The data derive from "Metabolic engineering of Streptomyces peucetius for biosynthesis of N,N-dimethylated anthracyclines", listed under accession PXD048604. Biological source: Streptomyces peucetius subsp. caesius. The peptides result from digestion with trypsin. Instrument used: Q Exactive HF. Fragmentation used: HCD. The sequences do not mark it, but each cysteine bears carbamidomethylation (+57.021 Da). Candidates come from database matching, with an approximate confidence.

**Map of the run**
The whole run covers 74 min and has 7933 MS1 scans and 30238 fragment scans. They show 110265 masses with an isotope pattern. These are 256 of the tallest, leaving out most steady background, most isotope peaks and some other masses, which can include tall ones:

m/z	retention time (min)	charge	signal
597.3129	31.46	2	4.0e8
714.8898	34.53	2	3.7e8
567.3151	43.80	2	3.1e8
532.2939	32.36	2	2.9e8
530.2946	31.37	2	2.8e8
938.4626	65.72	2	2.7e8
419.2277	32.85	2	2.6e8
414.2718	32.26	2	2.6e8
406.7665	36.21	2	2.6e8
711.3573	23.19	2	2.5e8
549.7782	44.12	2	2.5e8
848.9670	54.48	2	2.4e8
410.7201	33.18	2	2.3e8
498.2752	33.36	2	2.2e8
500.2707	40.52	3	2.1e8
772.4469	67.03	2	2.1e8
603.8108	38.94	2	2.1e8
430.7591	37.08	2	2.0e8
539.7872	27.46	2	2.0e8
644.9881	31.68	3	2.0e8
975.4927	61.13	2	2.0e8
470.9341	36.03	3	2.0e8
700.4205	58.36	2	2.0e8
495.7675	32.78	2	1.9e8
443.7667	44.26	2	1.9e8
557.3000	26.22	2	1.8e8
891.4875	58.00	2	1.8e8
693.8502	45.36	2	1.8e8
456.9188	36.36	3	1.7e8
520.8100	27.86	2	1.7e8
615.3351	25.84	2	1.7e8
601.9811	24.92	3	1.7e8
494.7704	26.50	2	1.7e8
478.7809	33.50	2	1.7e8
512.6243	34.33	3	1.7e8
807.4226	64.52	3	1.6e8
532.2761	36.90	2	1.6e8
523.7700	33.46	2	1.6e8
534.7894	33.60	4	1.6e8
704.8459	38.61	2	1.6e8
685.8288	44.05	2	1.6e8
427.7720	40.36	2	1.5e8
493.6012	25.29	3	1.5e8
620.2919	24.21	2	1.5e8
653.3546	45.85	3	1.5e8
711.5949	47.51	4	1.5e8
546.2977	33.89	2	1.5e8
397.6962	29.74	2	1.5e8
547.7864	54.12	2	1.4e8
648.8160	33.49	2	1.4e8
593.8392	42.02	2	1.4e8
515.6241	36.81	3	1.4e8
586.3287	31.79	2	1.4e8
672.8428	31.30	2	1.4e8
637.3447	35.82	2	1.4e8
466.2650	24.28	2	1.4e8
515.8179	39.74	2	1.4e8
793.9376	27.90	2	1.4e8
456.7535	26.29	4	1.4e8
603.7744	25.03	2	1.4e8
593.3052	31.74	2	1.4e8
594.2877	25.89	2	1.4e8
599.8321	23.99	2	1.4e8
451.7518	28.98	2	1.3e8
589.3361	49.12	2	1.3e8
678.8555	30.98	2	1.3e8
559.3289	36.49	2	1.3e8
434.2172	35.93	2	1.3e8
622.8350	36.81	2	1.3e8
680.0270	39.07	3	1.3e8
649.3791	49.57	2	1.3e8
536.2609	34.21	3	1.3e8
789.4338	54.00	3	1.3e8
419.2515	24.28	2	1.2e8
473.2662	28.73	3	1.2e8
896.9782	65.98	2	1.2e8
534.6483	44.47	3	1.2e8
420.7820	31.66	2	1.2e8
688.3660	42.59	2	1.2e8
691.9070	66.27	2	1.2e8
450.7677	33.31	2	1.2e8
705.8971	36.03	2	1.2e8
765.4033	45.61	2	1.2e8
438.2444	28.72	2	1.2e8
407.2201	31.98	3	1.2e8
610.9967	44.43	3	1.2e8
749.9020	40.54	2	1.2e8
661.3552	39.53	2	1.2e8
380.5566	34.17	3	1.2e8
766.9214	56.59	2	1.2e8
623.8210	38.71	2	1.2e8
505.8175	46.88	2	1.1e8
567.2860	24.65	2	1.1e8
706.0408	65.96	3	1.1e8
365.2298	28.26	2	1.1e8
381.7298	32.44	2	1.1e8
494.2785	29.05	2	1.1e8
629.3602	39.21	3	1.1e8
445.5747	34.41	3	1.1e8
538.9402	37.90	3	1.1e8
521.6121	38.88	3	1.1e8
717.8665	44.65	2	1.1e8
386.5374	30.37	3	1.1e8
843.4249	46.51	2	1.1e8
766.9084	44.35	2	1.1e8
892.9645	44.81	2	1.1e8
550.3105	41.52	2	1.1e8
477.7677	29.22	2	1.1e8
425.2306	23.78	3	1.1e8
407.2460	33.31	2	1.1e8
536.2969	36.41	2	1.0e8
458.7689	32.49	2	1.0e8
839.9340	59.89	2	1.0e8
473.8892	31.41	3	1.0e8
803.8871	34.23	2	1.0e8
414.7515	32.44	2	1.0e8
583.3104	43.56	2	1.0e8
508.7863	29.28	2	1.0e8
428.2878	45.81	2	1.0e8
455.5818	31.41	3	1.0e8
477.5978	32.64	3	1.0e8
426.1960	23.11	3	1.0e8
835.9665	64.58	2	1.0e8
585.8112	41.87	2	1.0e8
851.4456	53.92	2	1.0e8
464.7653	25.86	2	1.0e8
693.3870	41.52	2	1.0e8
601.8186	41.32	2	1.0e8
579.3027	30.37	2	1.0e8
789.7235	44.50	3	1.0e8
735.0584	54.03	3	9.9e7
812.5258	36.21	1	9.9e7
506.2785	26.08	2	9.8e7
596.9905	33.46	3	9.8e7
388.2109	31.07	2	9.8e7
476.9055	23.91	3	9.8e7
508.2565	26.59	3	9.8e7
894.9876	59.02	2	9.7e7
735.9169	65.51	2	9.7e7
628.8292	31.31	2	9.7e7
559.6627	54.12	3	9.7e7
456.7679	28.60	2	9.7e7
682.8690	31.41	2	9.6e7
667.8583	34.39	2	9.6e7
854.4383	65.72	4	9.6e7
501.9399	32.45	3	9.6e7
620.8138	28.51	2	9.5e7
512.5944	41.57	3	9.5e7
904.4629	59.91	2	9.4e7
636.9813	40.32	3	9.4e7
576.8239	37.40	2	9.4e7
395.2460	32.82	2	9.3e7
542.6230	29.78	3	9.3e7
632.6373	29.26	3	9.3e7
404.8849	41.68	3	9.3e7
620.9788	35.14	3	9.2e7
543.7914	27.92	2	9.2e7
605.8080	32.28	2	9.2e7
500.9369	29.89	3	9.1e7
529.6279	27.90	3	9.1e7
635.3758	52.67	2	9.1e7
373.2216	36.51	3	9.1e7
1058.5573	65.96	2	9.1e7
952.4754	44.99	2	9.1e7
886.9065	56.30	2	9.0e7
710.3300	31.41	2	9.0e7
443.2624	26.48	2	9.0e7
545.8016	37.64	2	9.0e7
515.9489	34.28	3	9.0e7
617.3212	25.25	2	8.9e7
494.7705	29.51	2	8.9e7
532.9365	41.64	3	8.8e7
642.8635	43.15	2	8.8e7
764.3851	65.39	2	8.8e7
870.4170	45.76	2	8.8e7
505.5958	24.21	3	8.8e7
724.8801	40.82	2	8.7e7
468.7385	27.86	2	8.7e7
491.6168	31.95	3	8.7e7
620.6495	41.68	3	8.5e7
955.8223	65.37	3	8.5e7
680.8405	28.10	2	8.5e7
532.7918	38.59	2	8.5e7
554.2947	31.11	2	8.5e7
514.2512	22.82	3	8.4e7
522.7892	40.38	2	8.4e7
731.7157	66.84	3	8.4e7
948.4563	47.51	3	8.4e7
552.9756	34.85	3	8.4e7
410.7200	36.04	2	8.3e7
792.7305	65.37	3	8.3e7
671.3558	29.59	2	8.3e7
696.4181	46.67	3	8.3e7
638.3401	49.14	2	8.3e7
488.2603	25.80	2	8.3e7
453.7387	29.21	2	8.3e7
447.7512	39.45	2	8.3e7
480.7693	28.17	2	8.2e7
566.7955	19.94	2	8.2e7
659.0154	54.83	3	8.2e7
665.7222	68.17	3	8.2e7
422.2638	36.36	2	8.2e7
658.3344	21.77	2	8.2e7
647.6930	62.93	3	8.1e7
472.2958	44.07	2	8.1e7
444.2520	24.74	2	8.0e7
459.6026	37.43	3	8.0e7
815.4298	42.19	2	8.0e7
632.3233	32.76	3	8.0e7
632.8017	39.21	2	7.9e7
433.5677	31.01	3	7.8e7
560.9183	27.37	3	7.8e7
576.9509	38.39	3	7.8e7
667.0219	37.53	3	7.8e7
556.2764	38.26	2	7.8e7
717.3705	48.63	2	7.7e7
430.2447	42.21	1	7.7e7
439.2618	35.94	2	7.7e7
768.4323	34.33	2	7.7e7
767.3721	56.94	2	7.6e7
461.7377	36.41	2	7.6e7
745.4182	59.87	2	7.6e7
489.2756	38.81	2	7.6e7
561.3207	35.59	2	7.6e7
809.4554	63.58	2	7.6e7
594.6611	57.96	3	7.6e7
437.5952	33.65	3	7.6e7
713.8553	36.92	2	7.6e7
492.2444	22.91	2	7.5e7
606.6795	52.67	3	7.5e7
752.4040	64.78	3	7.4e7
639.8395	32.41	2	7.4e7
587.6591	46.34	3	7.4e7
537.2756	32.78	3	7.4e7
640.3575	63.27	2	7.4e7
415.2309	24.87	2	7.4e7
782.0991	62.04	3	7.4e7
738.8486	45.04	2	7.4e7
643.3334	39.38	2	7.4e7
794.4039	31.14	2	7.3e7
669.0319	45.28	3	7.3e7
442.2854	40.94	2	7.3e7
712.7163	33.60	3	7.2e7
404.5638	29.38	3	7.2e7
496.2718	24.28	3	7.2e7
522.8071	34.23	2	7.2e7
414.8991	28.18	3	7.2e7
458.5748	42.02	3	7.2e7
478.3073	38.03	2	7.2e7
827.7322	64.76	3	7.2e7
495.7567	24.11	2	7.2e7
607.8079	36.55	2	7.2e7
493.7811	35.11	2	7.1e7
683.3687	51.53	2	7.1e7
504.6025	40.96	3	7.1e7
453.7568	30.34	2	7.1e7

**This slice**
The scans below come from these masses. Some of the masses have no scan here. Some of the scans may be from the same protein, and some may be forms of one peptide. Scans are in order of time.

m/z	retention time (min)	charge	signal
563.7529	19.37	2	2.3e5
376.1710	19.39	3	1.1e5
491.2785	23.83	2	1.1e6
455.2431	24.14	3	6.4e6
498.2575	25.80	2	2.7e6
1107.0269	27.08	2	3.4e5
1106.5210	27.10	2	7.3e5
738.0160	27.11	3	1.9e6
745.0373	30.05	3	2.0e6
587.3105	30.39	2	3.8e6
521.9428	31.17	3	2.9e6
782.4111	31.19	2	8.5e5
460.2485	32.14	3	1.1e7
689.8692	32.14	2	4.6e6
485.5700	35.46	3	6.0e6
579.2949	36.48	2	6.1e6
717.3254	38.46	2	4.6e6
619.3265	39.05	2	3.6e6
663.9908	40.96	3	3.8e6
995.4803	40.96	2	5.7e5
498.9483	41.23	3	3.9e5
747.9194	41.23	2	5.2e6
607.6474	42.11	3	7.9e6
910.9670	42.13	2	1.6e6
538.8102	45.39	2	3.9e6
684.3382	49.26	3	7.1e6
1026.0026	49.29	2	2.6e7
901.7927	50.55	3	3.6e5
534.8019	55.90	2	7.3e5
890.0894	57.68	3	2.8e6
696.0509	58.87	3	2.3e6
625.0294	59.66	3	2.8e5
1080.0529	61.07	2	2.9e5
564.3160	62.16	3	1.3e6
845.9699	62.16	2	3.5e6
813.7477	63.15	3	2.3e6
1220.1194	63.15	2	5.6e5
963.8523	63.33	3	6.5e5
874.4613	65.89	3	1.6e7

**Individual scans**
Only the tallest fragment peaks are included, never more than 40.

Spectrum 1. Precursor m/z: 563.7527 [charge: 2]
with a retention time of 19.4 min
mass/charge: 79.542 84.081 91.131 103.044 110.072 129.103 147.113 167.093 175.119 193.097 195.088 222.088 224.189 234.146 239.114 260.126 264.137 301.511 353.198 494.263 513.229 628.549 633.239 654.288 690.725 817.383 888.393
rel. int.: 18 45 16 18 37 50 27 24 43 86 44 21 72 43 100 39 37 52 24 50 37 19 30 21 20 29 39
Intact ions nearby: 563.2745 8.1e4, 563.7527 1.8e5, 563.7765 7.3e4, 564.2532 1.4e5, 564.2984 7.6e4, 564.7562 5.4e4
Rank 1: THAYCPYSK [0.99]
Marked peaks: y1 = 147.113; y2 = 234.146; y4 = 494.263; y5 = 654.288; y7 = 888.393; y8^2 = 513.229; b2 = 239.114; b5 = 633.239; y1-18 = 129.103; imm. K-17 = 84.081; imm. H = 110.072

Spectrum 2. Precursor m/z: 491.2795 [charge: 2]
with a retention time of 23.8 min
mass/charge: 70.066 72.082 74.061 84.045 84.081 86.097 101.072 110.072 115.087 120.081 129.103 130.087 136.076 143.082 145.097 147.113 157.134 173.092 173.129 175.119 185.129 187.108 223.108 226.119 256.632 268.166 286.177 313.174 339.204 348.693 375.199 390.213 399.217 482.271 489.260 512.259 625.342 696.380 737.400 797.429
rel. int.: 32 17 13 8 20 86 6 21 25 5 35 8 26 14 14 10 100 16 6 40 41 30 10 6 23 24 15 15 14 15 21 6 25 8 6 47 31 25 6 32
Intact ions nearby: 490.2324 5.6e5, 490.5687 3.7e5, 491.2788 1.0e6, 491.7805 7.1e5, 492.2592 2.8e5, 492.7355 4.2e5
Rank 1: ALTALHAER [0.99]
Marked peaks: y1 = 175.119; y3 = 375.199; y4 = 512.259; y4^2 = 256.632; y5 = 625.342; y5^2 = 313.174; y6 = 696.380; y6^2 = 348.693; y7 = 797.429; y7^2 = 399.217; b2 = 185.129; b3 = 286.177; y7-18^2 = 390.213; b3-18 = 268.166; b4-18 = 339.204; a2 = 157.134; precursor-18^2 = 482.271; TA-28 internal = 145.097; TA internal = 173.092; imm. T = 74.061; imm. E-18 = 84.045; imm. L/I = 86.097; imm. H = 110.072

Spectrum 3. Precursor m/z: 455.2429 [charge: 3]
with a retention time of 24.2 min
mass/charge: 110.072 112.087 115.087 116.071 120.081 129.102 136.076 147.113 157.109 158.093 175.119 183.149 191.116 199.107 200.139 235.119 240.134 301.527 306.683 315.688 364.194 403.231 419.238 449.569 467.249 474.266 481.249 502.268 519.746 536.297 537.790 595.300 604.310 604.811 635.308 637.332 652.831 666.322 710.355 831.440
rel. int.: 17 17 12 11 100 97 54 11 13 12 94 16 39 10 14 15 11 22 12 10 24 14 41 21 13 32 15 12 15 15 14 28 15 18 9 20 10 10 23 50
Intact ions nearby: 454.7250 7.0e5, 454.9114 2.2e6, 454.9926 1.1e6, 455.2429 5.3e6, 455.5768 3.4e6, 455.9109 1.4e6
Rank 1: RLADRDYALDR [0.99]
Marked peaks: y1 = 175.119; y3 = 403.231; y4 = 474.266; y5 = 637.332; y10^2 = 604.310; b5^2 = 306.683; b6^2 = 364.194; b8^2 = 481.249; b9^2 = 537.790; b10^2 = 595.300; y1-18 = 157.109; y1-17 = 158.093; b6-17 = 710.355; precursor-17^3 = 449.569; imm. R-17 = 112.087; imm. Y = 136.076; y10^2 iso1 = 604.811

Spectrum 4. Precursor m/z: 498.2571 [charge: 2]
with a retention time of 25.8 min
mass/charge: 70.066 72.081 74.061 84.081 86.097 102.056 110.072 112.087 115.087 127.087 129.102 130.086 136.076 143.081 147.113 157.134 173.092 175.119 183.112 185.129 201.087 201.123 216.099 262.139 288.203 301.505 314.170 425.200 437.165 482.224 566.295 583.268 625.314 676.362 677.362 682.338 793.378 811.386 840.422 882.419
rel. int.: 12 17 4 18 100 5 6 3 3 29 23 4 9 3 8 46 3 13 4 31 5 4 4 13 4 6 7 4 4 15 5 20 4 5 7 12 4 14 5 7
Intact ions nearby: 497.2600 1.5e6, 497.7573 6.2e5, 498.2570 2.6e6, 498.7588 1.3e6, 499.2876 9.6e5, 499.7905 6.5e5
Rank 1: LAEVTGYDK [0.99]
Marked peaks: y1 = 147.113; y2 = 262.139; y3 = 425.200; y4 = 482.224; y5 = 583.268; y6 = 682.338; y7 = 811.386; y8 = 882.419; b2 = 185.129; b3 = 314.170; y1-18 = 129.102; y1-17 = 130.086; y7-18 = 793.378; a2 = 157.134; AE-28 internal = 173.092; VT-18 internal = 183.112; AE internal = 201.087; VT internal = 201.123; TGYD internal = 437.165; imm. V = 72.081; imm. T = 74.061; imm. K-17 = 84.081; imm. L/I = 86.097; imm. E = 102.056; imm. Y = 136.076

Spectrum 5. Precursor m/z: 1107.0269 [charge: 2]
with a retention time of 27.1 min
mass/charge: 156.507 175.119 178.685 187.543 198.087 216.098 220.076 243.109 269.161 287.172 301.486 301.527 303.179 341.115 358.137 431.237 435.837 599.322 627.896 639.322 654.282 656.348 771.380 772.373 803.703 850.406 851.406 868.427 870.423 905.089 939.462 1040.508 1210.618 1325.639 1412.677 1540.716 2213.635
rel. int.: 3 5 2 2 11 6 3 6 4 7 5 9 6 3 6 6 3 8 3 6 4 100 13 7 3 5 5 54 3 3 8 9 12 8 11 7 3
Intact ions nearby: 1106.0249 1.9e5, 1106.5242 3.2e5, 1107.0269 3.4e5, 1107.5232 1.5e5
Rank 1: GSAVNQDGASN[+0.9840]GLTAPNGPAQER picked at isotope +1 [0.90]
Marked peaks: y1 = 175.119; y7 = 771.380; y8 = 868.427; y9 = 939.462; y10 = 1040.508; y12 = 1210.618; y13 = 1325.639; y14 = 1412.677; y16 = 1540.716; b3 = 216.098; y6-18 = 639.322; y8-18 = 850.406; y8-17 = 851.406; b3-18 = 198.087; b7-18 = 654.282; NQ internal = 243.109; NQD internal = 358.137

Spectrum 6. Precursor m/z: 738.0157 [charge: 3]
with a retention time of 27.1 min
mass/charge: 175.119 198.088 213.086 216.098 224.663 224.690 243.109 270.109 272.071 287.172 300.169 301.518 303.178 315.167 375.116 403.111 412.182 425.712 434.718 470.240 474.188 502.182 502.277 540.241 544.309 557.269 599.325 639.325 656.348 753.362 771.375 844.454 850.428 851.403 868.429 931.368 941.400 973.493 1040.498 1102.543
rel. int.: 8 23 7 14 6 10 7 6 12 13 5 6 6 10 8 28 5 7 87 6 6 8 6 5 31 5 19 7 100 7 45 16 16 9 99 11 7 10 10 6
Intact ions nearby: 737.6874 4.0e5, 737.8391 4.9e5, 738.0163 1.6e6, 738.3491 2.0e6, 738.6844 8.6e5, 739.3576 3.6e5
Rank 1: GSAVNQDGASN[+0.9840]GLTAPNGPAQER [0.85]
Marked peaks: y1 = 175.119; y7 = 771.375; y8 = 868.429; y8^2 = 434.718; y9^2 = 470.240; b3 = 216.098; b4 = 315.167; b6 = 557.269; y6-18 = 639.325; y7-18 = 753.362; y8-17 = 851.403; y8-18^2 = 425.712; b3-18 = 198.088; b5-17 = 412.182; b6-17 = 540.241; a4 = 287.172; NQ internal = 243.109

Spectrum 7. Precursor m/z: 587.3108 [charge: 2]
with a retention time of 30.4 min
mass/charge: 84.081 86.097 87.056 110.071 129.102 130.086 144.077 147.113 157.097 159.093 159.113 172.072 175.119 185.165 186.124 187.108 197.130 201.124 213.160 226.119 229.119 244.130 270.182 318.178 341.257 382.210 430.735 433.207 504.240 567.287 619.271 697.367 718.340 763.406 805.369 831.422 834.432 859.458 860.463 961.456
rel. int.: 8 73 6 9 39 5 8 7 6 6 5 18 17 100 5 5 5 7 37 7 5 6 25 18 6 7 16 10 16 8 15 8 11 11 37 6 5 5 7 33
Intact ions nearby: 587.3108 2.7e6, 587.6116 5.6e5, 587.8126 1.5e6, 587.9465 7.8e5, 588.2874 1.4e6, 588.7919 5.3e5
Rank 1: LVGVSVDADGNK [0.99]
Marked peaks: y1 = 147.113; y3 = 318.178; y4 = 433.207; y5 = 504.240; y6 = 619.271; y7 = 718.340; y8 = 805.369; y10 = 961.456; b2 = 213.160; b3 = 270.182; y1-18 = 129.102; y1-17 = 130.086; y2-17 = 244.130; a2 = 185.165; GN-28 internal = 144.077; VG internal = 157.097; VS-28 internal = 159.113; GN internal = 172.072; VS internal = 187.108; imm. K-17 = 84.081; imm. L/I = 86.097; imm. N = 87.056

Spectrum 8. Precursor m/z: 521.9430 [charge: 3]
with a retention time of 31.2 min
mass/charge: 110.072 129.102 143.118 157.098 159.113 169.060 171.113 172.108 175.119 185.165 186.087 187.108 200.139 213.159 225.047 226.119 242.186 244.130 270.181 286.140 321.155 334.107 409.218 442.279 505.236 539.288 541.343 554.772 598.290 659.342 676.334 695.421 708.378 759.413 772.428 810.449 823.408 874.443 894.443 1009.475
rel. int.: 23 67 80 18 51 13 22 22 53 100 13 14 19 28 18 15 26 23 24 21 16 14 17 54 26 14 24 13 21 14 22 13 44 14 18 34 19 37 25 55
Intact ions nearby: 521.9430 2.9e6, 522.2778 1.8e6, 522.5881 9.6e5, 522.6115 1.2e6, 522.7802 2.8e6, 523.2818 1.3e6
Against scan 7, this peptide measures about 390.20 Da heavier. Shared peaks include scan 7's b2 and b3. Moved by the same mass: scan 7's y3 to 708.378 (y6 here), y4 to 823.408 (y7 here), y5 to 894.443 (y8 here), y6 to 1009.475 (y9 here).
Rank 1: LVGVSVDADGNKAYR [0.99]
Marked peaks: y1 = 175.119; y3 = 409.218; y6 = 708.378; y7 = 823.408; y8 = 894.443; y9 = 1009.475; y9^2 = 505.236; y10^2 = 554.772; y11^2 = 598.290; y13^2 = 676.334; b2 = 213.159; b3 = 270.181; y2-17 = 321.155; a2 = 185.165; a3 = 242.186; VG-28 internal = 129.102; VG internal = 157.098; VS-28 internal = 159.113; VS internal = 187.108; KA internal = 200.139; GVS-18 internal = 226.119; GVS internal = 244.130; VDA internal = 286.140

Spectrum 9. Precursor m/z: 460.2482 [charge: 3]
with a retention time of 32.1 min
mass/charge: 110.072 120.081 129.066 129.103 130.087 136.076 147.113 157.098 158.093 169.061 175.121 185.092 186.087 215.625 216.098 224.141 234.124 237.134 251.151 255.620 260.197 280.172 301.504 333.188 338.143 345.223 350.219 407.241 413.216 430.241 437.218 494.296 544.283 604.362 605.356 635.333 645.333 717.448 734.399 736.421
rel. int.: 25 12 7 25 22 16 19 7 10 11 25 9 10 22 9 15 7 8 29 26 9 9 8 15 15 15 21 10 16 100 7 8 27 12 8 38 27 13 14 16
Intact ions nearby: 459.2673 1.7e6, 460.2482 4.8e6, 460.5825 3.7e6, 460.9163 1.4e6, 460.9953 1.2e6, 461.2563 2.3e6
Rank 1: LHVGPMVTNPGTR [0.99]
Marked peaks: y1 = 175.121; y3 = 333.188; y4 = 430.241; y4^2 = 215.625; y5 = 544.283; y6 = 645.333; b2 = 251.151; b3 = 350.219; b4 = 407.241; b6 = 635.333; b7 = 734.399; y1-17 = 158.093; y4-17 = 413.216; VG-28 internal = 129.103; VG internal = 157.098; TN internal = 216.098; HV internal = 237.134; imm. H = 110.072

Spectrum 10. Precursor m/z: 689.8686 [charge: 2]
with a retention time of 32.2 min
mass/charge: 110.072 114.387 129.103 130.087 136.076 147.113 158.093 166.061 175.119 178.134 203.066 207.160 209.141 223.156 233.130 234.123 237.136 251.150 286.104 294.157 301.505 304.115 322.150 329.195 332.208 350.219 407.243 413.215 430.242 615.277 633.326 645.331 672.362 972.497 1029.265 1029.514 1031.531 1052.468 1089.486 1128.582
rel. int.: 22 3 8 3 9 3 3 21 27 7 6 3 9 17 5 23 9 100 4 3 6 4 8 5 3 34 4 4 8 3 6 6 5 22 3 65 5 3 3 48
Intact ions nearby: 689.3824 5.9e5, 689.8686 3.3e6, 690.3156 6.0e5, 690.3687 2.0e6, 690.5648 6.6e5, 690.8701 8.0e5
Same neutral mass as scan 9, in a different charge state and at about the same time. Shared peaks include that scan's b2, b3, b4, y1, y4 and y6.
Rank 1: LHVGPMVTNPGTR [0.99]
Marked peaks: y1 = 175.119; y4 = 430.242; y6 = 645.331; y9 = 972.497; y10 = 1029.514; y11 = 1128.582; y12^2 = 633.326; b2 = 251.150; b3 = 350.219; b4 = 407.243; y1-17 = 158.093; y4-17 = 413.215; b3-18 = 332.208; a2 = 223.156; HV-28 internal = 209.141; HV internal = 237.136; HVG internal = 294.157; imm. H = 110.072

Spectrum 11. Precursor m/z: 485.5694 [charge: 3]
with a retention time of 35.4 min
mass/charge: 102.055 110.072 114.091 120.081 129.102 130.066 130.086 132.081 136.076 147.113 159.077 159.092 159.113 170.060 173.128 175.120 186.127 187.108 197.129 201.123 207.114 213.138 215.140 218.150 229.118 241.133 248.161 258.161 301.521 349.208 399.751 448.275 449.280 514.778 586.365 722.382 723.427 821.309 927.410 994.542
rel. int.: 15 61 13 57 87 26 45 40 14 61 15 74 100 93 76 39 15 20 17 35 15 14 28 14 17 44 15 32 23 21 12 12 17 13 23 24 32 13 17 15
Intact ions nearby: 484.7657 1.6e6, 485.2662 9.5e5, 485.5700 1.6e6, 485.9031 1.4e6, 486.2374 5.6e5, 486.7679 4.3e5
Rank 1: WVEIDNHDDLAK [0.90]
Marked peaks: y1 = 147.113; y2 = 218.150; y8 = 927.410; y1-18 = 129.102; y1-17 = 130.086; y2-17 = 201.123; a2 = 258.161; imm. E = 102.055; imm. H = 110.072; imm. W = 159.092

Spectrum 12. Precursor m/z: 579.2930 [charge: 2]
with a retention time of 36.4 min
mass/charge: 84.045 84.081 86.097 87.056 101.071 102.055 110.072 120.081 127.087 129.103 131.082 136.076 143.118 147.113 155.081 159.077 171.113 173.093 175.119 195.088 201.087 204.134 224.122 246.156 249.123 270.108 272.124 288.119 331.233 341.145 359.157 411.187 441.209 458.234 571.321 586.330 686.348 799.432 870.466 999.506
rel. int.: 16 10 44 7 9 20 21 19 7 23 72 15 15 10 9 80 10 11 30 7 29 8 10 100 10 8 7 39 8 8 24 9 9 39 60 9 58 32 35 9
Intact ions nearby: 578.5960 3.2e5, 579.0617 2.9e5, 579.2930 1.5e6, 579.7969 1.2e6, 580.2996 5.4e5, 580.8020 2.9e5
Rank 1: SAEALDLPDAR [0.99]
Marked peaks: y1 = 175.119; y2 = 246.156; y4 = 458.234; y5 = 571.321; y6 = 686.348; y7 = 799.432; y8 = 870.466; y9 = 999.506; b2 = 159.077; b3 = 288.119; b4 = 359.157; y4-17 = 441.209; b3-18 = 270.108; b4-18 = 341.145; a2 = 131.082; AE-28 internal = 173.093; AE internal = 201.087; AEA internal = 272.124; imm. E-18 = 84.045; imm. L/I = 86.097; imm. E = 102.055

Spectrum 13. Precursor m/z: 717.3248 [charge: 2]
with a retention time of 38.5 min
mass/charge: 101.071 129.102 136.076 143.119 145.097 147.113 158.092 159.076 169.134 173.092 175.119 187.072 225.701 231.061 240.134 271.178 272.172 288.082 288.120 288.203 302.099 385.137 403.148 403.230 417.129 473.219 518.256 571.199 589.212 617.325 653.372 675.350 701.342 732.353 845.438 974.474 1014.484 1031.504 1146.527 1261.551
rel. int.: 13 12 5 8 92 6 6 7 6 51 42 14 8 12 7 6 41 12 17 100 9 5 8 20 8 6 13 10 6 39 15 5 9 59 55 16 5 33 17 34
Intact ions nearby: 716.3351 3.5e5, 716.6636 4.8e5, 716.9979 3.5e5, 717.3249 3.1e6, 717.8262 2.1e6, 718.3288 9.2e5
Rank 1: TADDGEIDVDDLR [0.99]
Marked peaks: y1 = 175.119; y2 = 288.203; y3 = 403.230; y4 = 518.256; y5 = 617.325; y6 = 732.353; y7 = 845.438; y8 = 974.474; y9 = 1031.504; y10 = 1146.527; y11 = 1261.551; b2 = 173.092; b3 = 288.120; b4 = 403.148; b6 = 589.212; y1-17 = 158.092; y2-17 = 271.178; y9-17 = 1014.484; b4-18 = 385.137; b6-18 = 571.199; a2 = 145.097; AD-28 internal = 159.076; AD internal = 187.072; DD internal = 231.061; DDG internal = 288.082; ADD internal = 302.099

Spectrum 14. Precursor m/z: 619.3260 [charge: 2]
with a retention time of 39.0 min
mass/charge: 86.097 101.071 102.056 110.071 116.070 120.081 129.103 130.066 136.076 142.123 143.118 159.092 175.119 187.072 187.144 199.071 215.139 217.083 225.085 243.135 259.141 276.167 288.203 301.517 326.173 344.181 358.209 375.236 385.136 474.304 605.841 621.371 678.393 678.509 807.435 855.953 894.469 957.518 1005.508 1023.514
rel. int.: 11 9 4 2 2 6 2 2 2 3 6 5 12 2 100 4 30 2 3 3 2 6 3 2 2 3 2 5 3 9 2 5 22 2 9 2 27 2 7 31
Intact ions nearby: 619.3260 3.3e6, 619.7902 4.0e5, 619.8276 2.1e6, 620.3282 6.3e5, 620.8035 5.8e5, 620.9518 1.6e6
Rank 1: TLESEGFVVTR [0.99]
Marked peaks: y1 = 175.119; y2 = 276.167; y3 = 375.236; y4 = 474.304; y5 = 621.371; y6 = 678.393; y7 = 807.435; y8 = 894.469; y9 = 1023.514; b2 = 215.139; b3 = 344.181; y2-17 = 259.141; y3-17 = 358.209; y9-18 = 1005.508; b3-18 = 326.173; a2 = 187.144; EG internal = 187.072; ES-18 internal = 199.071; ES internal = 217.083; LE internal = 243.135; imm. L/I = 86.097; imm. E = 102.056; imm. F = 120.081

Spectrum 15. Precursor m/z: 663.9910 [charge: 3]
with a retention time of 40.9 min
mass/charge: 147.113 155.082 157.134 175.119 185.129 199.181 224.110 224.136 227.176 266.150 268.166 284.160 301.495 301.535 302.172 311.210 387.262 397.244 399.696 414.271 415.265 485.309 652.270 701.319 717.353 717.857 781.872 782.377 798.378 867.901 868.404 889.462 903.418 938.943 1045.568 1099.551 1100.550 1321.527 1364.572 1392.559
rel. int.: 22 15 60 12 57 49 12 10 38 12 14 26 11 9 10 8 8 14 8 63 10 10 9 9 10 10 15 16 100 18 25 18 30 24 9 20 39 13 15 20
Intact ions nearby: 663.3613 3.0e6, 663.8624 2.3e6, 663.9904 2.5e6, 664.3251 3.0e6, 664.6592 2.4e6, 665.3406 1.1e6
Rank 1: IAAGDECEVRPFCAPGLK [0.99]
Marked peaks: y1 = 147.113; y4 = 414.271; y5 = 485.309; y8 = 889.462; y9 = 1045.568; y12^2 = 717.353; y13^2 = 781.872; y15^2 = 867.901; y16^2 = 903.418; y17^2 = 938.943; b2 = 185.129; y4-17 = 397.244; a2 = 157.134; PGL internal = 268.166; y12^2 iso1 = 717.857; y13^2 iso1 = 782.377; y15^2 iso1 = 868.404

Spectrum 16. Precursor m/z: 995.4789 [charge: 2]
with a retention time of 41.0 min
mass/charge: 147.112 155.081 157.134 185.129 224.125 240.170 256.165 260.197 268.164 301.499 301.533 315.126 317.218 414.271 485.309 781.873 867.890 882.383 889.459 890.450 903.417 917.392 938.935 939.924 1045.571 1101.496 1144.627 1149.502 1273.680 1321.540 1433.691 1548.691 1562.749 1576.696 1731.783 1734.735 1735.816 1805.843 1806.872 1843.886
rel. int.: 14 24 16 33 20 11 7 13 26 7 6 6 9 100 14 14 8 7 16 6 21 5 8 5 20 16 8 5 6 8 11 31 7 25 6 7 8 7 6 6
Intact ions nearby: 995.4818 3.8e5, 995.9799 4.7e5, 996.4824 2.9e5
The same neutral mass as scan 15, at another charge and at about the same time. Recurring here: scan 15's y4, y5, y8, y9, y13^2, y15^2, y16^2 and y17^2.
Rank 1: IAAGDECEVRPFCAPGLK [0.99]
Marked peaks: y1 = 147.112; y2 = 260.197; y3 = 317.218; y4 = 414.271; y5 = 485.309; y8 = 889.459; y9 = 1045.571; y10 = 1144.627; y11 = 1273.680; y12 = 1433.691; y13 = 1562.749; y13^2 = 781.873; y15^2 = 867.890; y16 = 1805.843; y16^2 = 903.417; y17^2 = 938.935; b2 = 185.129; b3 = 256.165; b10 = 1101.496; b14 = 1576.696; a2 = 157.134; a14 = 1548.691; PG internal = 155.081; PGL internal = 268.164

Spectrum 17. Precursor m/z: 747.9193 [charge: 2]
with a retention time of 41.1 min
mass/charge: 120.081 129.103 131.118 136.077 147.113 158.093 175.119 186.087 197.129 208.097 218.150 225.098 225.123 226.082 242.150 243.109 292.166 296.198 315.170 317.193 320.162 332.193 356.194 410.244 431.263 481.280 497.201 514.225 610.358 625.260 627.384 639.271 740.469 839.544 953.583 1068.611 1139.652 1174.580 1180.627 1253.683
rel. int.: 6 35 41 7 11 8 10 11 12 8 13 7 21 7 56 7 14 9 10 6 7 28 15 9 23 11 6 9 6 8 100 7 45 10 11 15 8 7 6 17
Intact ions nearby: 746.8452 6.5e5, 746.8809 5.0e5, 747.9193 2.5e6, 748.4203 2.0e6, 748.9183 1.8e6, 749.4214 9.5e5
Rank 1: LQNADNVLPVVNAK [0.99]
Marked peaks: y1 = 147.113; y2 = 218.150; y3 = 332.193; y4 = 431.263; y6 = 627.384; y7 = 740.469; y8 = 839.544; y9 = 953.583; y10 = 1068.611; y11 = 1139.652; y12 = 1253.683; b2 = 242.150; b3 = 356.194; y1-18 = 129.103; y3-17 = 315.170; y6-17 = 610.358; b2-17 = 225.123; b6-17 = 639.271; NA-28 internal = 158.093; NA internal = 186.087; PV internal = 197.129; QN internal = 243.109; PVV internal = 296.198; PVVN internal = 410.244; PVVNA internal = 481.280

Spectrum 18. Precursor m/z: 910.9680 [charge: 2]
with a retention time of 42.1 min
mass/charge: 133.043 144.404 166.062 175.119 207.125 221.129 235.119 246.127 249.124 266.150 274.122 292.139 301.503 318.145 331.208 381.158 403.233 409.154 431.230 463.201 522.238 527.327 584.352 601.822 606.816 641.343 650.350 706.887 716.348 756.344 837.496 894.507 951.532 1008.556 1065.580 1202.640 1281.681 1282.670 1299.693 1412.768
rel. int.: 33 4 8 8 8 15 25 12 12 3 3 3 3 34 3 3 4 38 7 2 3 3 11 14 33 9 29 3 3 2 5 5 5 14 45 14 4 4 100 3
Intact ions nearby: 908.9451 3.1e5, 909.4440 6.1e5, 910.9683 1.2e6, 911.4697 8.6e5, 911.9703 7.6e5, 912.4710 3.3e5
Rank 1: TFCIPHGGGGPGVGPVGVR [0.99]
Marked peaks: y1 = 175.119; y3 = 331.208; y5 = 527.327; y6 = 584.352; y9 = 837.496; y10 = 894.507; y11 = 951.532; y12 = 1008.556; y13 = 1065.580; y14 = 1202.640; y14^2 = 601.822; y15 = 1299.693; y15^2 = 650.350; y16 = 1412.768; y16^2 = 706.887; b2 = 249.124; b3 = 409.154; b4 = 522.238; b6 = 756.344; y15-17 = 1282.670; a2 = 221.129; a3 = 381.158; PH-28 internal = 207.125; PH internal = 235.119; CI-28 internal = 246.127; CI internal = 274.122; PHG internal = 292.139; PHGGGG internal = 463.201; imm. C(cam) = 133.043

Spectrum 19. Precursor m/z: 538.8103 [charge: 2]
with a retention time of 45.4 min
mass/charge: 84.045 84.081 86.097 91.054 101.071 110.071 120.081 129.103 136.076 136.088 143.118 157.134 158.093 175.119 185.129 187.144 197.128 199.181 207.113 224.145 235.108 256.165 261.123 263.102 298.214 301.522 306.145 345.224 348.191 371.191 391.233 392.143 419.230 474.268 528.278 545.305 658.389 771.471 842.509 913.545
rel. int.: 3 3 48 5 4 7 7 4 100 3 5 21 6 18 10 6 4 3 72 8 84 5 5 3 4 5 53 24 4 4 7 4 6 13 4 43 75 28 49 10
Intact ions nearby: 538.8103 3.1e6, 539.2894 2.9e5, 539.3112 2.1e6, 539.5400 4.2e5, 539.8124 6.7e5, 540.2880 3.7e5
Rank 1: YAAILAEGLR [0.99]
Marked peaks: y1 = 175.119; y3 = 345.224; y4 = 474.268; y5 = 545.305; y6 = 658.389; y7 = 771.471; y8 = 842.509; y9 = 913.545; b2 = 235.108; b3 = 306.145; b4 = 419.230; y1-17 = 158.093; y5-17 = 528.278; a2 = 207.113; a4 = 391.233; AI-28 internal = 157.134; AI internal = 185.129; AAI internal = 256.165; AIL internal = 298.214; LAEG internal = 371.191; imm. E-18 = 84.045; imm. L/I = 86.097; imm. Y = 136.076

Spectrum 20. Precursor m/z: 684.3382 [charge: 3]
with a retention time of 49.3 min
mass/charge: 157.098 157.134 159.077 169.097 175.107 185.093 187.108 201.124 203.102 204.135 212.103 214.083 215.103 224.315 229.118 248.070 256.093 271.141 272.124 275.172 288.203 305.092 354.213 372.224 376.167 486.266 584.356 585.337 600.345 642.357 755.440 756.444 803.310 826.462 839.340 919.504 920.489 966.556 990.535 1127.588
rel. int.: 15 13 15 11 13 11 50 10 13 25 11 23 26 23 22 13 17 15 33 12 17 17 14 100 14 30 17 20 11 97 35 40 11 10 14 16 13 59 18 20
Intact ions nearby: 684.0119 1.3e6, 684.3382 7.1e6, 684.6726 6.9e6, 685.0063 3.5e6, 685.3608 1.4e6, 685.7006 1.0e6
Rank 1: TTTGTDFDLDASAIGVNPAGK [0.99]
Marked peaks: y2 = 204.135; y3 = 275.172; y4 = 372.224; y5 = 486.266; y6 = 585.337; y7 = 642.357; y8 = 755.440; b2 = 203.102; b8 = 839.340; y2-17 = 187.108; y4-18 = 354.213; b2-18 = 185.093; a2 = 175.107; GV internal = 157.098; TG internal = 159.077; PA internal = 169.097; DL-28 internal = 201.124; NP internal = 212.103; DL internal = 229.118; GVN internal = 271.141

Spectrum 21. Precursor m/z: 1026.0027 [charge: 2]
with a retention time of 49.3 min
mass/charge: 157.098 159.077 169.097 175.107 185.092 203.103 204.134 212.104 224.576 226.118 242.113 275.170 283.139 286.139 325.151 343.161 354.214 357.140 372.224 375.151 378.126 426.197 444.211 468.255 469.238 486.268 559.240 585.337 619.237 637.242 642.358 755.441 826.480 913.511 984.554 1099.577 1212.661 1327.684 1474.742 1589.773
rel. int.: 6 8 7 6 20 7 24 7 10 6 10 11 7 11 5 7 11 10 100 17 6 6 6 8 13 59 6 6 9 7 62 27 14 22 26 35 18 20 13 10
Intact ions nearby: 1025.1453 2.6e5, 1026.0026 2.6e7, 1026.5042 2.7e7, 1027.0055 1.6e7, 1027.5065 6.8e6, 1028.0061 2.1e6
Same neutral mass as scan 20, in a different charge state and at about the same time. Shared peaks include that scan's b2, y2, y3, y4, y5, y6, y7 and y8.
Rank 1: TTTGTDFDLDASAIGVNPAGK [0.99]
Marked peaks: y2 = 204.134; y3 = 275.170; y4 = 372.224; y5 = 486.268; y6 = 585.337; y7 = 642.358; y8 = 755.441; y9 = 826.480; y10 = 913.511; y11 = 984.554; y12 = 1099.577; y13 = 1212.661; y14 = 1327.684; y15 = 1474.742; y16 = 1589.773; b2 = 203.103; y4-18 = 354.214; y5-17 = 469.238; b2-18 = 185.092; b3-18 = 286.139; b4-18 = 343.161; b5-18 = 444.211; b6-18 = 559.240; a2 = 175.107; GV internal = 157.098; TG internal = 159.077; PA internal = 169.097; NP internal = 212.104; PAG internal = 226.118; NPA internal = 283.139; TGTD internal = 375.151

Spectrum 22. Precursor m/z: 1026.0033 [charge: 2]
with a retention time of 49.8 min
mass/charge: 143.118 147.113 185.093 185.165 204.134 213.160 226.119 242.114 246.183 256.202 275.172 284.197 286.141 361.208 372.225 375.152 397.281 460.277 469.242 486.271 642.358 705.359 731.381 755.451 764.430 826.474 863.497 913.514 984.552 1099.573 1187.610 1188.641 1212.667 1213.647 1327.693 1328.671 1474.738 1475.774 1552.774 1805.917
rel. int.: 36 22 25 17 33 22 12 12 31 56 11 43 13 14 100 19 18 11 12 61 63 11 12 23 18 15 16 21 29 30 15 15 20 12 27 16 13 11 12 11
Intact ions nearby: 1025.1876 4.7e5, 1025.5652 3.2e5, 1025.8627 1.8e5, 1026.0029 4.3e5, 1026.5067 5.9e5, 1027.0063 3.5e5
The same neutral mass as scan 20, in a different charge state. Recurring here: scan 20's y2, y3, y4, y5, y7 and y8.
Rank 1: TTTGTDFDLDASAIGVNPAGK [0.99]
Marked peaks: y1 = 147.113; y2 = 204.134; y3 = 275.172; y4 = 372.225; y5 = 486.271; y7 = 642.358; y8 = 755.451; y9 = 826.474; y10 = 913.514; y11 = 984.552; y12 = 1099.573; y13 = 1212.667; y14 = 1327.693; y15 = 1474.738; y5-17 = 469.242; b2-18 = 185.093; b3-18 = 286.141; PAG internal = 226.119; TGTD internal = 375.152

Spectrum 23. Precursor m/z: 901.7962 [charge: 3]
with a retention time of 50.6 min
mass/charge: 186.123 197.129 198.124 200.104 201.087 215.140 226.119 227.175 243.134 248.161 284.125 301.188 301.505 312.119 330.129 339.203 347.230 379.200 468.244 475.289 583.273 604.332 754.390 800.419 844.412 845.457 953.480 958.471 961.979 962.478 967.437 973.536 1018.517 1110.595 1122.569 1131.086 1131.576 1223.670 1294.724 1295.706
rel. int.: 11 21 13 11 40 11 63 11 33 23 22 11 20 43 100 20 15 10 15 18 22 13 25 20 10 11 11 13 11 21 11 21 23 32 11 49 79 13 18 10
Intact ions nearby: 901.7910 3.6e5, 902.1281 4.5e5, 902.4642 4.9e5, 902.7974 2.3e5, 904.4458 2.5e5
Rank 1: EAELPQLEDQQQALHQQLEQVTK [0.99]
Marked peaks: y2 = 248.161; y3 = 347.230; y4 = 475.289; y5 = 604.332; y8 = 973.536; y9 = 1110.595; y10 = 1223.670; y11 = 1294.724; y16^2 = 961.979; y17^2 = 1018.517; y19^2 = 1131.086; b2 = 201.087; b3 = 330.129; y16-17^2 = 953.480; y19-17^2 = 1122.569; b3-18 = 312.119; PQ-28 internal = 198.124; QA internal = 200.104; EL-28 internal = 215.140; PQ internal = 226.119; EL internal = 243.134; LPQ internal = 339.203; ELPQ internal = 468.244; PQLED internal = 583.273; y16^2 iso1 = 962.478

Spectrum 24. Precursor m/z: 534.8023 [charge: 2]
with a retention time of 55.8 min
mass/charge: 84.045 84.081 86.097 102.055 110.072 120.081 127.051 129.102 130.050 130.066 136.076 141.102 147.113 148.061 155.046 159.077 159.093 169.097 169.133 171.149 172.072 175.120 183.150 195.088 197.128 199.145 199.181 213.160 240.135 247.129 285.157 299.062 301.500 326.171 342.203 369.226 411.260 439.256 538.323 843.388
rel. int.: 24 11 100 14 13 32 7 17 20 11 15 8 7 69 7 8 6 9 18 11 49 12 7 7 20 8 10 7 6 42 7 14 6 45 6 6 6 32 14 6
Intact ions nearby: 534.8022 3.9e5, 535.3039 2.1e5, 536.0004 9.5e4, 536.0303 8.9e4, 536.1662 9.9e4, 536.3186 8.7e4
Rank 1: GNLPVEIVVE [0.90]
Marked peaks: y1 = 148.061; y2 = 247.129; b2 = 172.072; b3 = 285.157; y1-18 = 130.050; b2-17 = 155.046; PV-28 internal = 169.133; VV-28 internal = 171.149; PV internal = 197.128; VV internal = 199.145; IV internal = 213.160; PVE internal = 326.171; VEI internal = 342.203; LPVE internal = 439.256; PVEIV internal = 538.323; imm. E-18 = 84.045; imm. L/I = 86.097; imm. E = 102.055

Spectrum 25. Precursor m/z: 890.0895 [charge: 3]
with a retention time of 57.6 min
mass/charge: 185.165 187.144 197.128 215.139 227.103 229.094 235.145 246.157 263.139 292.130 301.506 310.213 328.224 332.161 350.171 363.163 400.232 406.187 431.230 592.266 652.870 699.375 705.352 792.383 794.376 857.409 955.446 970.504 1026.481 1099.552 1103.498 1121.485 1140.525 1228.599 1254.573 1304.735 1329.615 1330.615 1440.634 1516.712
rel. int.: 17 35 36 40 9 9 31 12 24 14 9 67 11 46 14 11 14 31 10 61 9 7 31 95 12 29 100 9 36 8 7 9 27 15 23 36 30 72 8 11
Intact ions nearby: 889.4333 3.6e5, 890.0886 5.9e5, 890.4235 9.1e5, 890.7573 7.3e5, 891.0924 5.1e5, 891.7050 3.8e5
Rank 1: LTLVDNDKAEEWNNAYSLWCAR [0.99]
Marked peaks: y2 = 246.157; y3 = 406.187; y4 = 592.266; y5 = 705.352; y6 = 792.383; y7 = 955.446; y8 = 1026.481; y9 = 1140.525; y10 = 1254.573; y11 = 1440.634; y18^2 = 1121.485; b2 = 215.139; b3 = 328.224; b10 = 1099.552; b11 = 1228.599; b15^2 = 857.409; b2-18 = 197.128; b3-18 = 310.213; a2 = 187.144; NN internal = 229.094

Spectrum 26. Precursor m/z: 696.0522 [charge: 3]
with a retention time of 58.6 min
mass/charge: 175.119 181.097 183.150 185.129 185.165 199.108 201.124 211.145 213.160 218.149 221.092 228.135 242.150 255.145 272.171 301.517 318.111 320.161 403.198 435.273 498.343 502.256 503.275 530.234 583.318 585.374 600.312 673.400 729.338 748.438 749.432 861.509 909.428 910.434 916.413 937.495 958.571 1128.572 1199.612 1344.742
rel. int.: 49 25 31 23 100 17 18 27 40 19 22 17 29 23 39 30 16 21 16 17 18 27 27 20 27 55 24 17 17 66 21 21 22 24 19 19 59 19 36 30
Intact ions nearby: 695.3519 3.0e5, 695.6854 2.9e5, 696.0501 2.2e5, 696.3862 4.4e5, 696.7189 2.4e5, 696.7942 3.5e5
Rank 1: IVTGAYHGTVEPLYSLIPR [0.99]
Marked peaks: y1 = 175.119; y2 = 272.171; y4 = 498.343; y5 = 585.374; y6 = 748.438; y7 = 861.509; y8 = 958.571; y12 = 1344.742; y17^2 = 937.495; b2 = 213.160; b11 = 1128.572; y2-17 = 255.145; a2 = 185.165; PL-28 internal = 183.150; VT internal = 201.124; PL internal = 211.145

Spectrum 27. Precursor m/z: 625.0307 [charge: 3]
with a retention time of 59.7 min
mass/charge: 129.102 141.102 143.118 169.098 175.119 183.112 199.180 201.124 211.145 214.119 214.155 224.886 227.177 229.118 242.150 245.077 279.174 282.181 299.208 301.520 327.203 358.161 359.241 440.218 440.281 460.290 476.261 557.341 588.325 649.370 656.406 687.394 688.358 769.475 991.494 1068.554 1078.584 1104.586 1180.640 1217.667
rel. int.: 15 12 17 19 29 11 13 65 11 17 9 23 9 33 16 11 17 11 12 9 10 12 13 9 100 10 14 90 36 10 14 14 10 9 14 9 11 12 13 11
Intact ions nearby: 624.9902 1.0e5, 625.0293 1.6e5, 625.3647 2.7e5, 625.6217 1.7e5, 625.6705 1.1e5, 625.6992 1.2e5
Rank 1: VGVPFHEGPALLVPALTR [0.90]
Marked peaks: y1 = 175.119; y4 = 460.290; y5 = 557.341; y5^2 = 279.174; y6 = 656.406; y13^2 = 687.394; b10 = 991.494; b11 = 1104.586; b12 = 1217.667; a2 = 129.102; PAL internal = 282.181

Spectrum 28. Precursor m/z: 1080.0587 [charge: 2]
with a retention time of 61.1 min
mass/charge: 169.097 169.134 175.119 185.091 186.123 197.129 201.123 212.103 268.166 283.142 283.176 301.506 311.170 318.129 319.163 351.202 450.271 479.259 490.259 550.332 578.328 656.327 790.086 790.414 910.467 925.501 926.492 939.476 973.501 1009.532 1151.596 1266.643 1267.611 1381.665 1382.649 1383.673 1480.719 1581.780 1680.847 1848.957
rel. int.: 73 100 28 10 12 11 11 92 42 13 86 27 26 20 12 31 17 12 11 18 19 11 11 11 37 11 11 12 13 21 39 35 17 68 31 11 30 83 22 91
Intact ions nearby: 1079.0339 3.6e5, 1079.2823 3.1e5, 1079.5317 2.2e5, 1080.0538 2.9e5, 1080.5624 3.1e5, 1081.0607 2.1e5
Rank 1: GGPVPAVTVDDAAVTTAFLSDR [0.99]
Marked peaks: y1 = 175.119; y4 = 490.259; y8 = 910.467; y9 = 1009.532; y11 = 1151.596; y12 = 1266.643; y13 = 1381.665; y14 = 1480.719; y15 = 1581.780; y16 = 1680.847; y18 = 1848.957; b3 = 212.103; b4 = 311.170; b6 = 479.259; b7 = 578.328; a4 = 283.176; a7 = 550.332; PA internal = 169.097; PV-28 internal = 169.134; PV internal = 197.129; VT internal = 201.123; VPA internal = 268.166; GPVP internal = 351.202

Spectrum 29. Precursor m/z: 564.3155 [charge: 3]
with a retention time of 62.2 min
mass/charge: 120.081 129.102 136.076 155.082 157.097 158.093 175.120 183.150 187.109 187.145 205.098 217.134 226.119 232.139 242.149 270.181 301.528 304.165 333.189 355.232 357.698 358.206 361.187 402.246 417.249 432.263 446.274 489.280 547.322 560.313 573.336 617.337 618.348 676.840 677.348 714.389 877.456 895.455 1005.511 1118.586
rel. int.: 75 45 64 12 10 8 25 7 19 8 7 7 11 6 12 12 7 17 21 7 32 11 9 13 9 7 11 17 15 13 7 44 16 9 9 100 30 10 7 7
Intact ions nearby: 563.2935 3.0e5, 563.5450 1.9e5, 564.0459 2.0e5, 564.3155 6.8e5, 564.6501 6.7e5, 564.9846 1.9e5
Rank 1: GVFGVLLQYPGASGAVR [0.99]
Marked peaks: y1 = 175.120; y4 = 402.246; y5 = 489.280; y6 = 560.313; y7 = 617.337; y8 = 714.389; y8^2 = 357.698; y9 = 877.456; y10 = 1005.511; y11 = 1118.586; b2 = 157.097; b3 = 304.165; b4 = 361.187; b6 = 573.336; y1-17 = 158.093; a2 = 129.102; a4 = 333.189; PG internal = 155.082; FG internal = 205.098; PGA internal = 226.119; LQ internal = 242.149; GVL internal = 270.181; LLQ internal = 355.232; FGVL internal = 417.249; imm. F = 120.081; imm. Y = 136.076

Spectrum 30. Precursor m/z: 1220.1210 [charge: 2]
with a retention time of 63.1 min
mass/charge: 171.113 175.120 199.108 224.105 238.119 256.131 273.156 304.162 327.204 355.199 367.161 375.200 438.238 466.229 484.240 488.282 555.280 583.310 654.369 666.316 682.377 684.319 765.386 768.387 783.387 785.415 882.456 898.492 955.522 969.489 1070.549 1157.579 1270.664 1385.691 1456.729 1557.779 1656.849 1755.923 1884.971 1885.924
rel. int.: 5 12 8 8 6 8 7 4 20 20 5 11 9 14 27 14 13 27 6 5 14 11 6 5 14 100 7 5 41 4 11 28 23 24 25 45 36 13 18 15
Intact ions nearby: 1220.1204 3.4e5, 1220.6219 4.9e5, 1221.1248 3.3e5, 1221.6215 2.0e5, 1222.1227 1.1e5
Rank 1: AEPTGVEVVTADLSDGIPAEIAER [0.99]
Marked peaks: y1 = 175.120; y2 = 304.162; y3 = 375.200; y4 = 488.282; y7 = 785.415; y8 = 898.492; y9 = 955.522; y10 = 1070.549; y11 = 1157.579; y12 = 1270.664; y13 = 1385.691; y14 = 1456.729; y15 = 1557.779; y16 = 1656.849; y17 = 1755.923; y18 = 1884.971; b6 = 555.280; b7 = 684.319; b8 = 783.387; b9 = 882.456; y7-17 = 768.387; b7-18 = 666.316; b8-18 = 765.386; GI internal = 171.113; PT internal = 199.108; PTG-18 internal = 238.119; PTG internal = 256.131; PTGV internal = 355.199; PTGVE internal = 484.240; PTGVEV internal = 583.310

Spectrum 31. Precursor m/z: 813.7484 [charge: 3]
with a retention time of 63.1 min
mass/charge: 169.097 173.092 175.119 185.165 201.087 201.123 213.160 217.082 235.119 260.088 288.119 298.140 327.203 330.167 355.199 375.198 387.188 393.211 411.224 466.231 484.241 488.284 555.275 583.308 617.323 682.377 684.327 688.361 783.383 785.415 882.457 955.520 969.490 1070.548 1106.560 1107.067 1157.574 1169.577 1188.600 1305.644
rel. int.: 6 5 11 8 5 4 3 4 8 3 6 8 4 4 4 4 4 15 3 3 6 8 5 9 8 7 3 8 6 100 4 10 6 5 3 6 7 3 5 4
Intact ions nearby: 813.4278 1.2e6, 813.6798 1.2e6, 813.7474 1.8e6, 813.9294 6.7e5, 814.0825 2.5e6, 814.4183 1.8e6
The same neutral mass as scan 30, in a different charge state and at about the same time. Shared peaks include scan 30's b9, y1, y3, y4, y7, y9, y10 and y11.
Rank 1: AEPTGVEVVTADLSDGIPAEIAER [0.99]
Marked peaks: y1 = 175.119; y3 = 375.198; y4 = 488.284; y5 = 617.323; y6 = 688.361; y7 = 785.415; y7^2 = 393.211; y9 = 955.520; y10 = 1070.548; y11 = 1157.574; b2 = 201.087; b3 = 298.140; b6 = 555.275; b7 = 684.327; b8 = 783.383; b9 = 882.457; b12 = 1169.577; a2 = 173.092; PA internal = 169.097; VT internal = 201.123; SDG internal = 260.088; TAD internal = 288.119; PTGV internal = 355.199; TGVE internal = 387.188; IPAE internal = 411.224; PTGVE internal = 484.241; PTGVEV internal = 583.308

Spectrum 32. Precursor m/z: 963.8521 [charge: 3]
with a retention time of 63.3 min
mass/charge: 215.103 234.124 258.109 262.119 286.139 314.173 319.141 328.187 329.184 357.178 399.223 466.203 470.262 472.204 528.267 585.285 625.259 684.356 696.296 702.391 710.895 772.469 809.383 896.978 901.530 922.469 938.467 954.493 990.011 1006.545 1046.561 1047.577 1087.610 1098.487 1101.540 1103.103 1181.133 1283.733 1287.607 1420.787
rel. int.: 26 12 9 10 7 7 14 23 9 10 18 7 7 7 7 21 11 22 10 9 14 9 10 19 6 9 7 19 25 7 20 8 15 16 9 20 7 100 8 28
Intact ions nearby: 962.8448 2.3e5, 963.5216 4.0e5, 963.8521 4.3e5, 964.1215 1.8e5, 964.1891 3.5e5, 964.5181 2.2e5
Rank 1: DVLAEGVILANGDTVHPVSVEETLLAAR picked at isotope +1 [0.90]
Marked peaks: y18^2 = 954.493; y19^2 = 990.011; y20^2 = 1046.561; y21^2 = 1103.103; y23^2 = 1181.133; b2 = 215.103; b3 = 328.187; b4 = 399.223; b5 = 528.267; b6 = 585.285; b7 = 684.356; y13-18^2 = 702.391; AEG internal = 258.109; EGV internal = 286.139; LAE internal = 314.173; AEGV internal = 357.178

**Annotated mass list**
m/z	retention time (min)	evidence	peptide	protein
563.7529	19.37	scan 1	THAYCPYSK	Organic hydroperoxide resistance protein (A0ABY6IH40)
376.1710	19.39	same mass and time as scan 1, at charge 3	THAYCPYSK	Organic hydroperoxide resistance protein (A0ABY6IH40)
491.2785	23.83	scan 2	ALTALHAER	GntR family transcriptional regulator (A0ABY6ID26)
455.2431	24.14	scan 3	RLADRDYALDR	gcvP
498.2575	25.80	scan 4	LAEVTGYDK	gcvP
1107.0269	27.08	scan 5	GSAVNQDGASN[+0.9840]GLTAPNGPAQER picked at isotope +1	-
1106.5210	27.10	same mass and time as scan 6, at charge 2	GSAVNQDGASN[+0.9840]GLTAPNGPAQER	-
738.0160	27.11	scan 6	GSAVNQDGASN[+0.9840]GLTAPNGPAQER	-
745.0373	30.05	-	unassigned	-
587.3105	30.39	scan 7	LVGVSVDADGNK	gcvP
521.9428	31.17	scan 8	LVGVSVDADGNKAYR	gcvP
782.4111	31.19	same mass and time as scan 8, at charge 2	LVGVSVDADGNKAYR	gcvP
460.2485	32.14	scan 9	LHVGPMVTNPGTR	-
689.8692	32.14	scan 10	LHVGPMVTNPGTR	-
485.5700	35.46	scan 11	WVEIDNHDDLAK	Phosphocholine cytidylyltransferase family protein (A0ABY6IFH6)
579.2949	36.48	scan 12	SAEALDLPDAR	gcvP
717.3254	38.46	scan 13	TADDGEIDVDDLR	gcvP
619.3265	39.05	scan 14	TLESEGFVVTR	GntR family transcriptional regulator (A0ABY6ID26)
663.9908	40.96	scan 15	IAAGDECEVRPFCAPGLK	ABC transporter substrate-binding protein (A0ABY6IBM7)
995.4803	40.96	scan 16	IAAGDECEVRPFCAPGLK	ABC transporter substrate-binding protein (A0ABY6IBM7)
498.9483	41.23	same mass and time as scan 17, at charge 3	LQNADNVLPVVNAK	ABC transporter substrate-binding protein (A0ABY6IBM7)
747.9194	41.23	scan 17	LQNADNVLPVVNAK	ABC transporter substrate-binding protein (A0ABY6IBM7)
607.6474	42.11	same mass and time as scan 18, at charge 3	TFCIPHGGGGPGVGPVGVR	gcvP
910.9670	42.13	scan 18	TFCIPHGGGGPGVGPVGVR	gcvP
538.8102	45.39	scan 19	YAAILAEGLR	gcvP
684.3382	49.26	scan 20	TTTGTDFDLDASAIGVNPAGK	-
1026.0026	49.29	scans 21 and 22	TTTGTDFDLDASAIGVNPAGK	-
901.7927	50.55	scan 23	EAELPQLEDQQQALHQQLEQVTK	-
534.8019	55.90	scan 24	GNLPVEIVVE	Organic hydroperoxide resistance protein (A0ABY6IH40)
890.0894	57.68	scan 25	LTLVDNDKAEEWNNAYSLWCAR	Phosphocholine cytidylyltransferase family protein (A0ABY6IFH6)
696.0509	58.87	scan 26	IVTGAYHGTVEPLYSLIPR	-
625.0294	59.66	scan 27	VGVPFHEGPALLVPALTR	-
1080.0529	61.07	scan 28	GGPVPAVTVDDAAVTTAFLSDR	-
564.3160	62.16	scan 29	GVFGVLLQYPGASGAVR	gcvP
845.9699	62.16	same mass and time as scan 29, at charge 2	GVFGVLLQYPGASGAVR	gcvP
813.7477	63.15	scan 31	AEPTGVEVVTADLSDGIPAEIAER	gcvP
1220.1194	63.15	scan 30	AEPTGVEVVTADLSDGIPAEIAER	gcvP
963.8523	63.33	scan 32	DVLAEGVILANGDTVHPVSVEETLLAAR picked at isotope +1	Phosphocholine cytidylyltransferase family protein (A0ABY6IFH6)
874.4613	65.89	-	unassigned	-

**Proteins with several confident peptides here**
- Scans 1 and 24: 2 peptides of Organic hydroperoxide resistance protein (OGH68_29330, A0ABY6IH40). These scans cover residues 117-125 and 129-138 of its 138 residues.
- Scans 2 and 14: 2 peptides of GntR family transcriptional regulator (OGH68_27910, A0ABY6ID26). These scans cover residues 49-59 and 190-198 of its 225 residues.
- Scans 3, 4, 7, 8, 12, 13, 18, 19, 29, 30 and 31: 10 peptides of Glycine dehydrogenase (decarboxylating) (gcvP, A0ABY6I1X6). These scans cover residues 55-65, 193-233, 307-321, 373-382, 495-505, 557-565, 625-637 and 710-728 of its 961 residues.
- Scans 11, 25 and 32: 3 peptides of Phosphocholine cytidylyltransferase family protein (OGH68_32805, A0ABY6IFH6). These scans cover residues 81-130 and 231-242 of its 250 residues.
- Scans 15, 16 and 17: 2 peptides of ABC transporter substrate-binding protein (OGH68_20480, A0ABY6IBM7). These scans cover residues 187-204 and 259-272 of its 325 residues.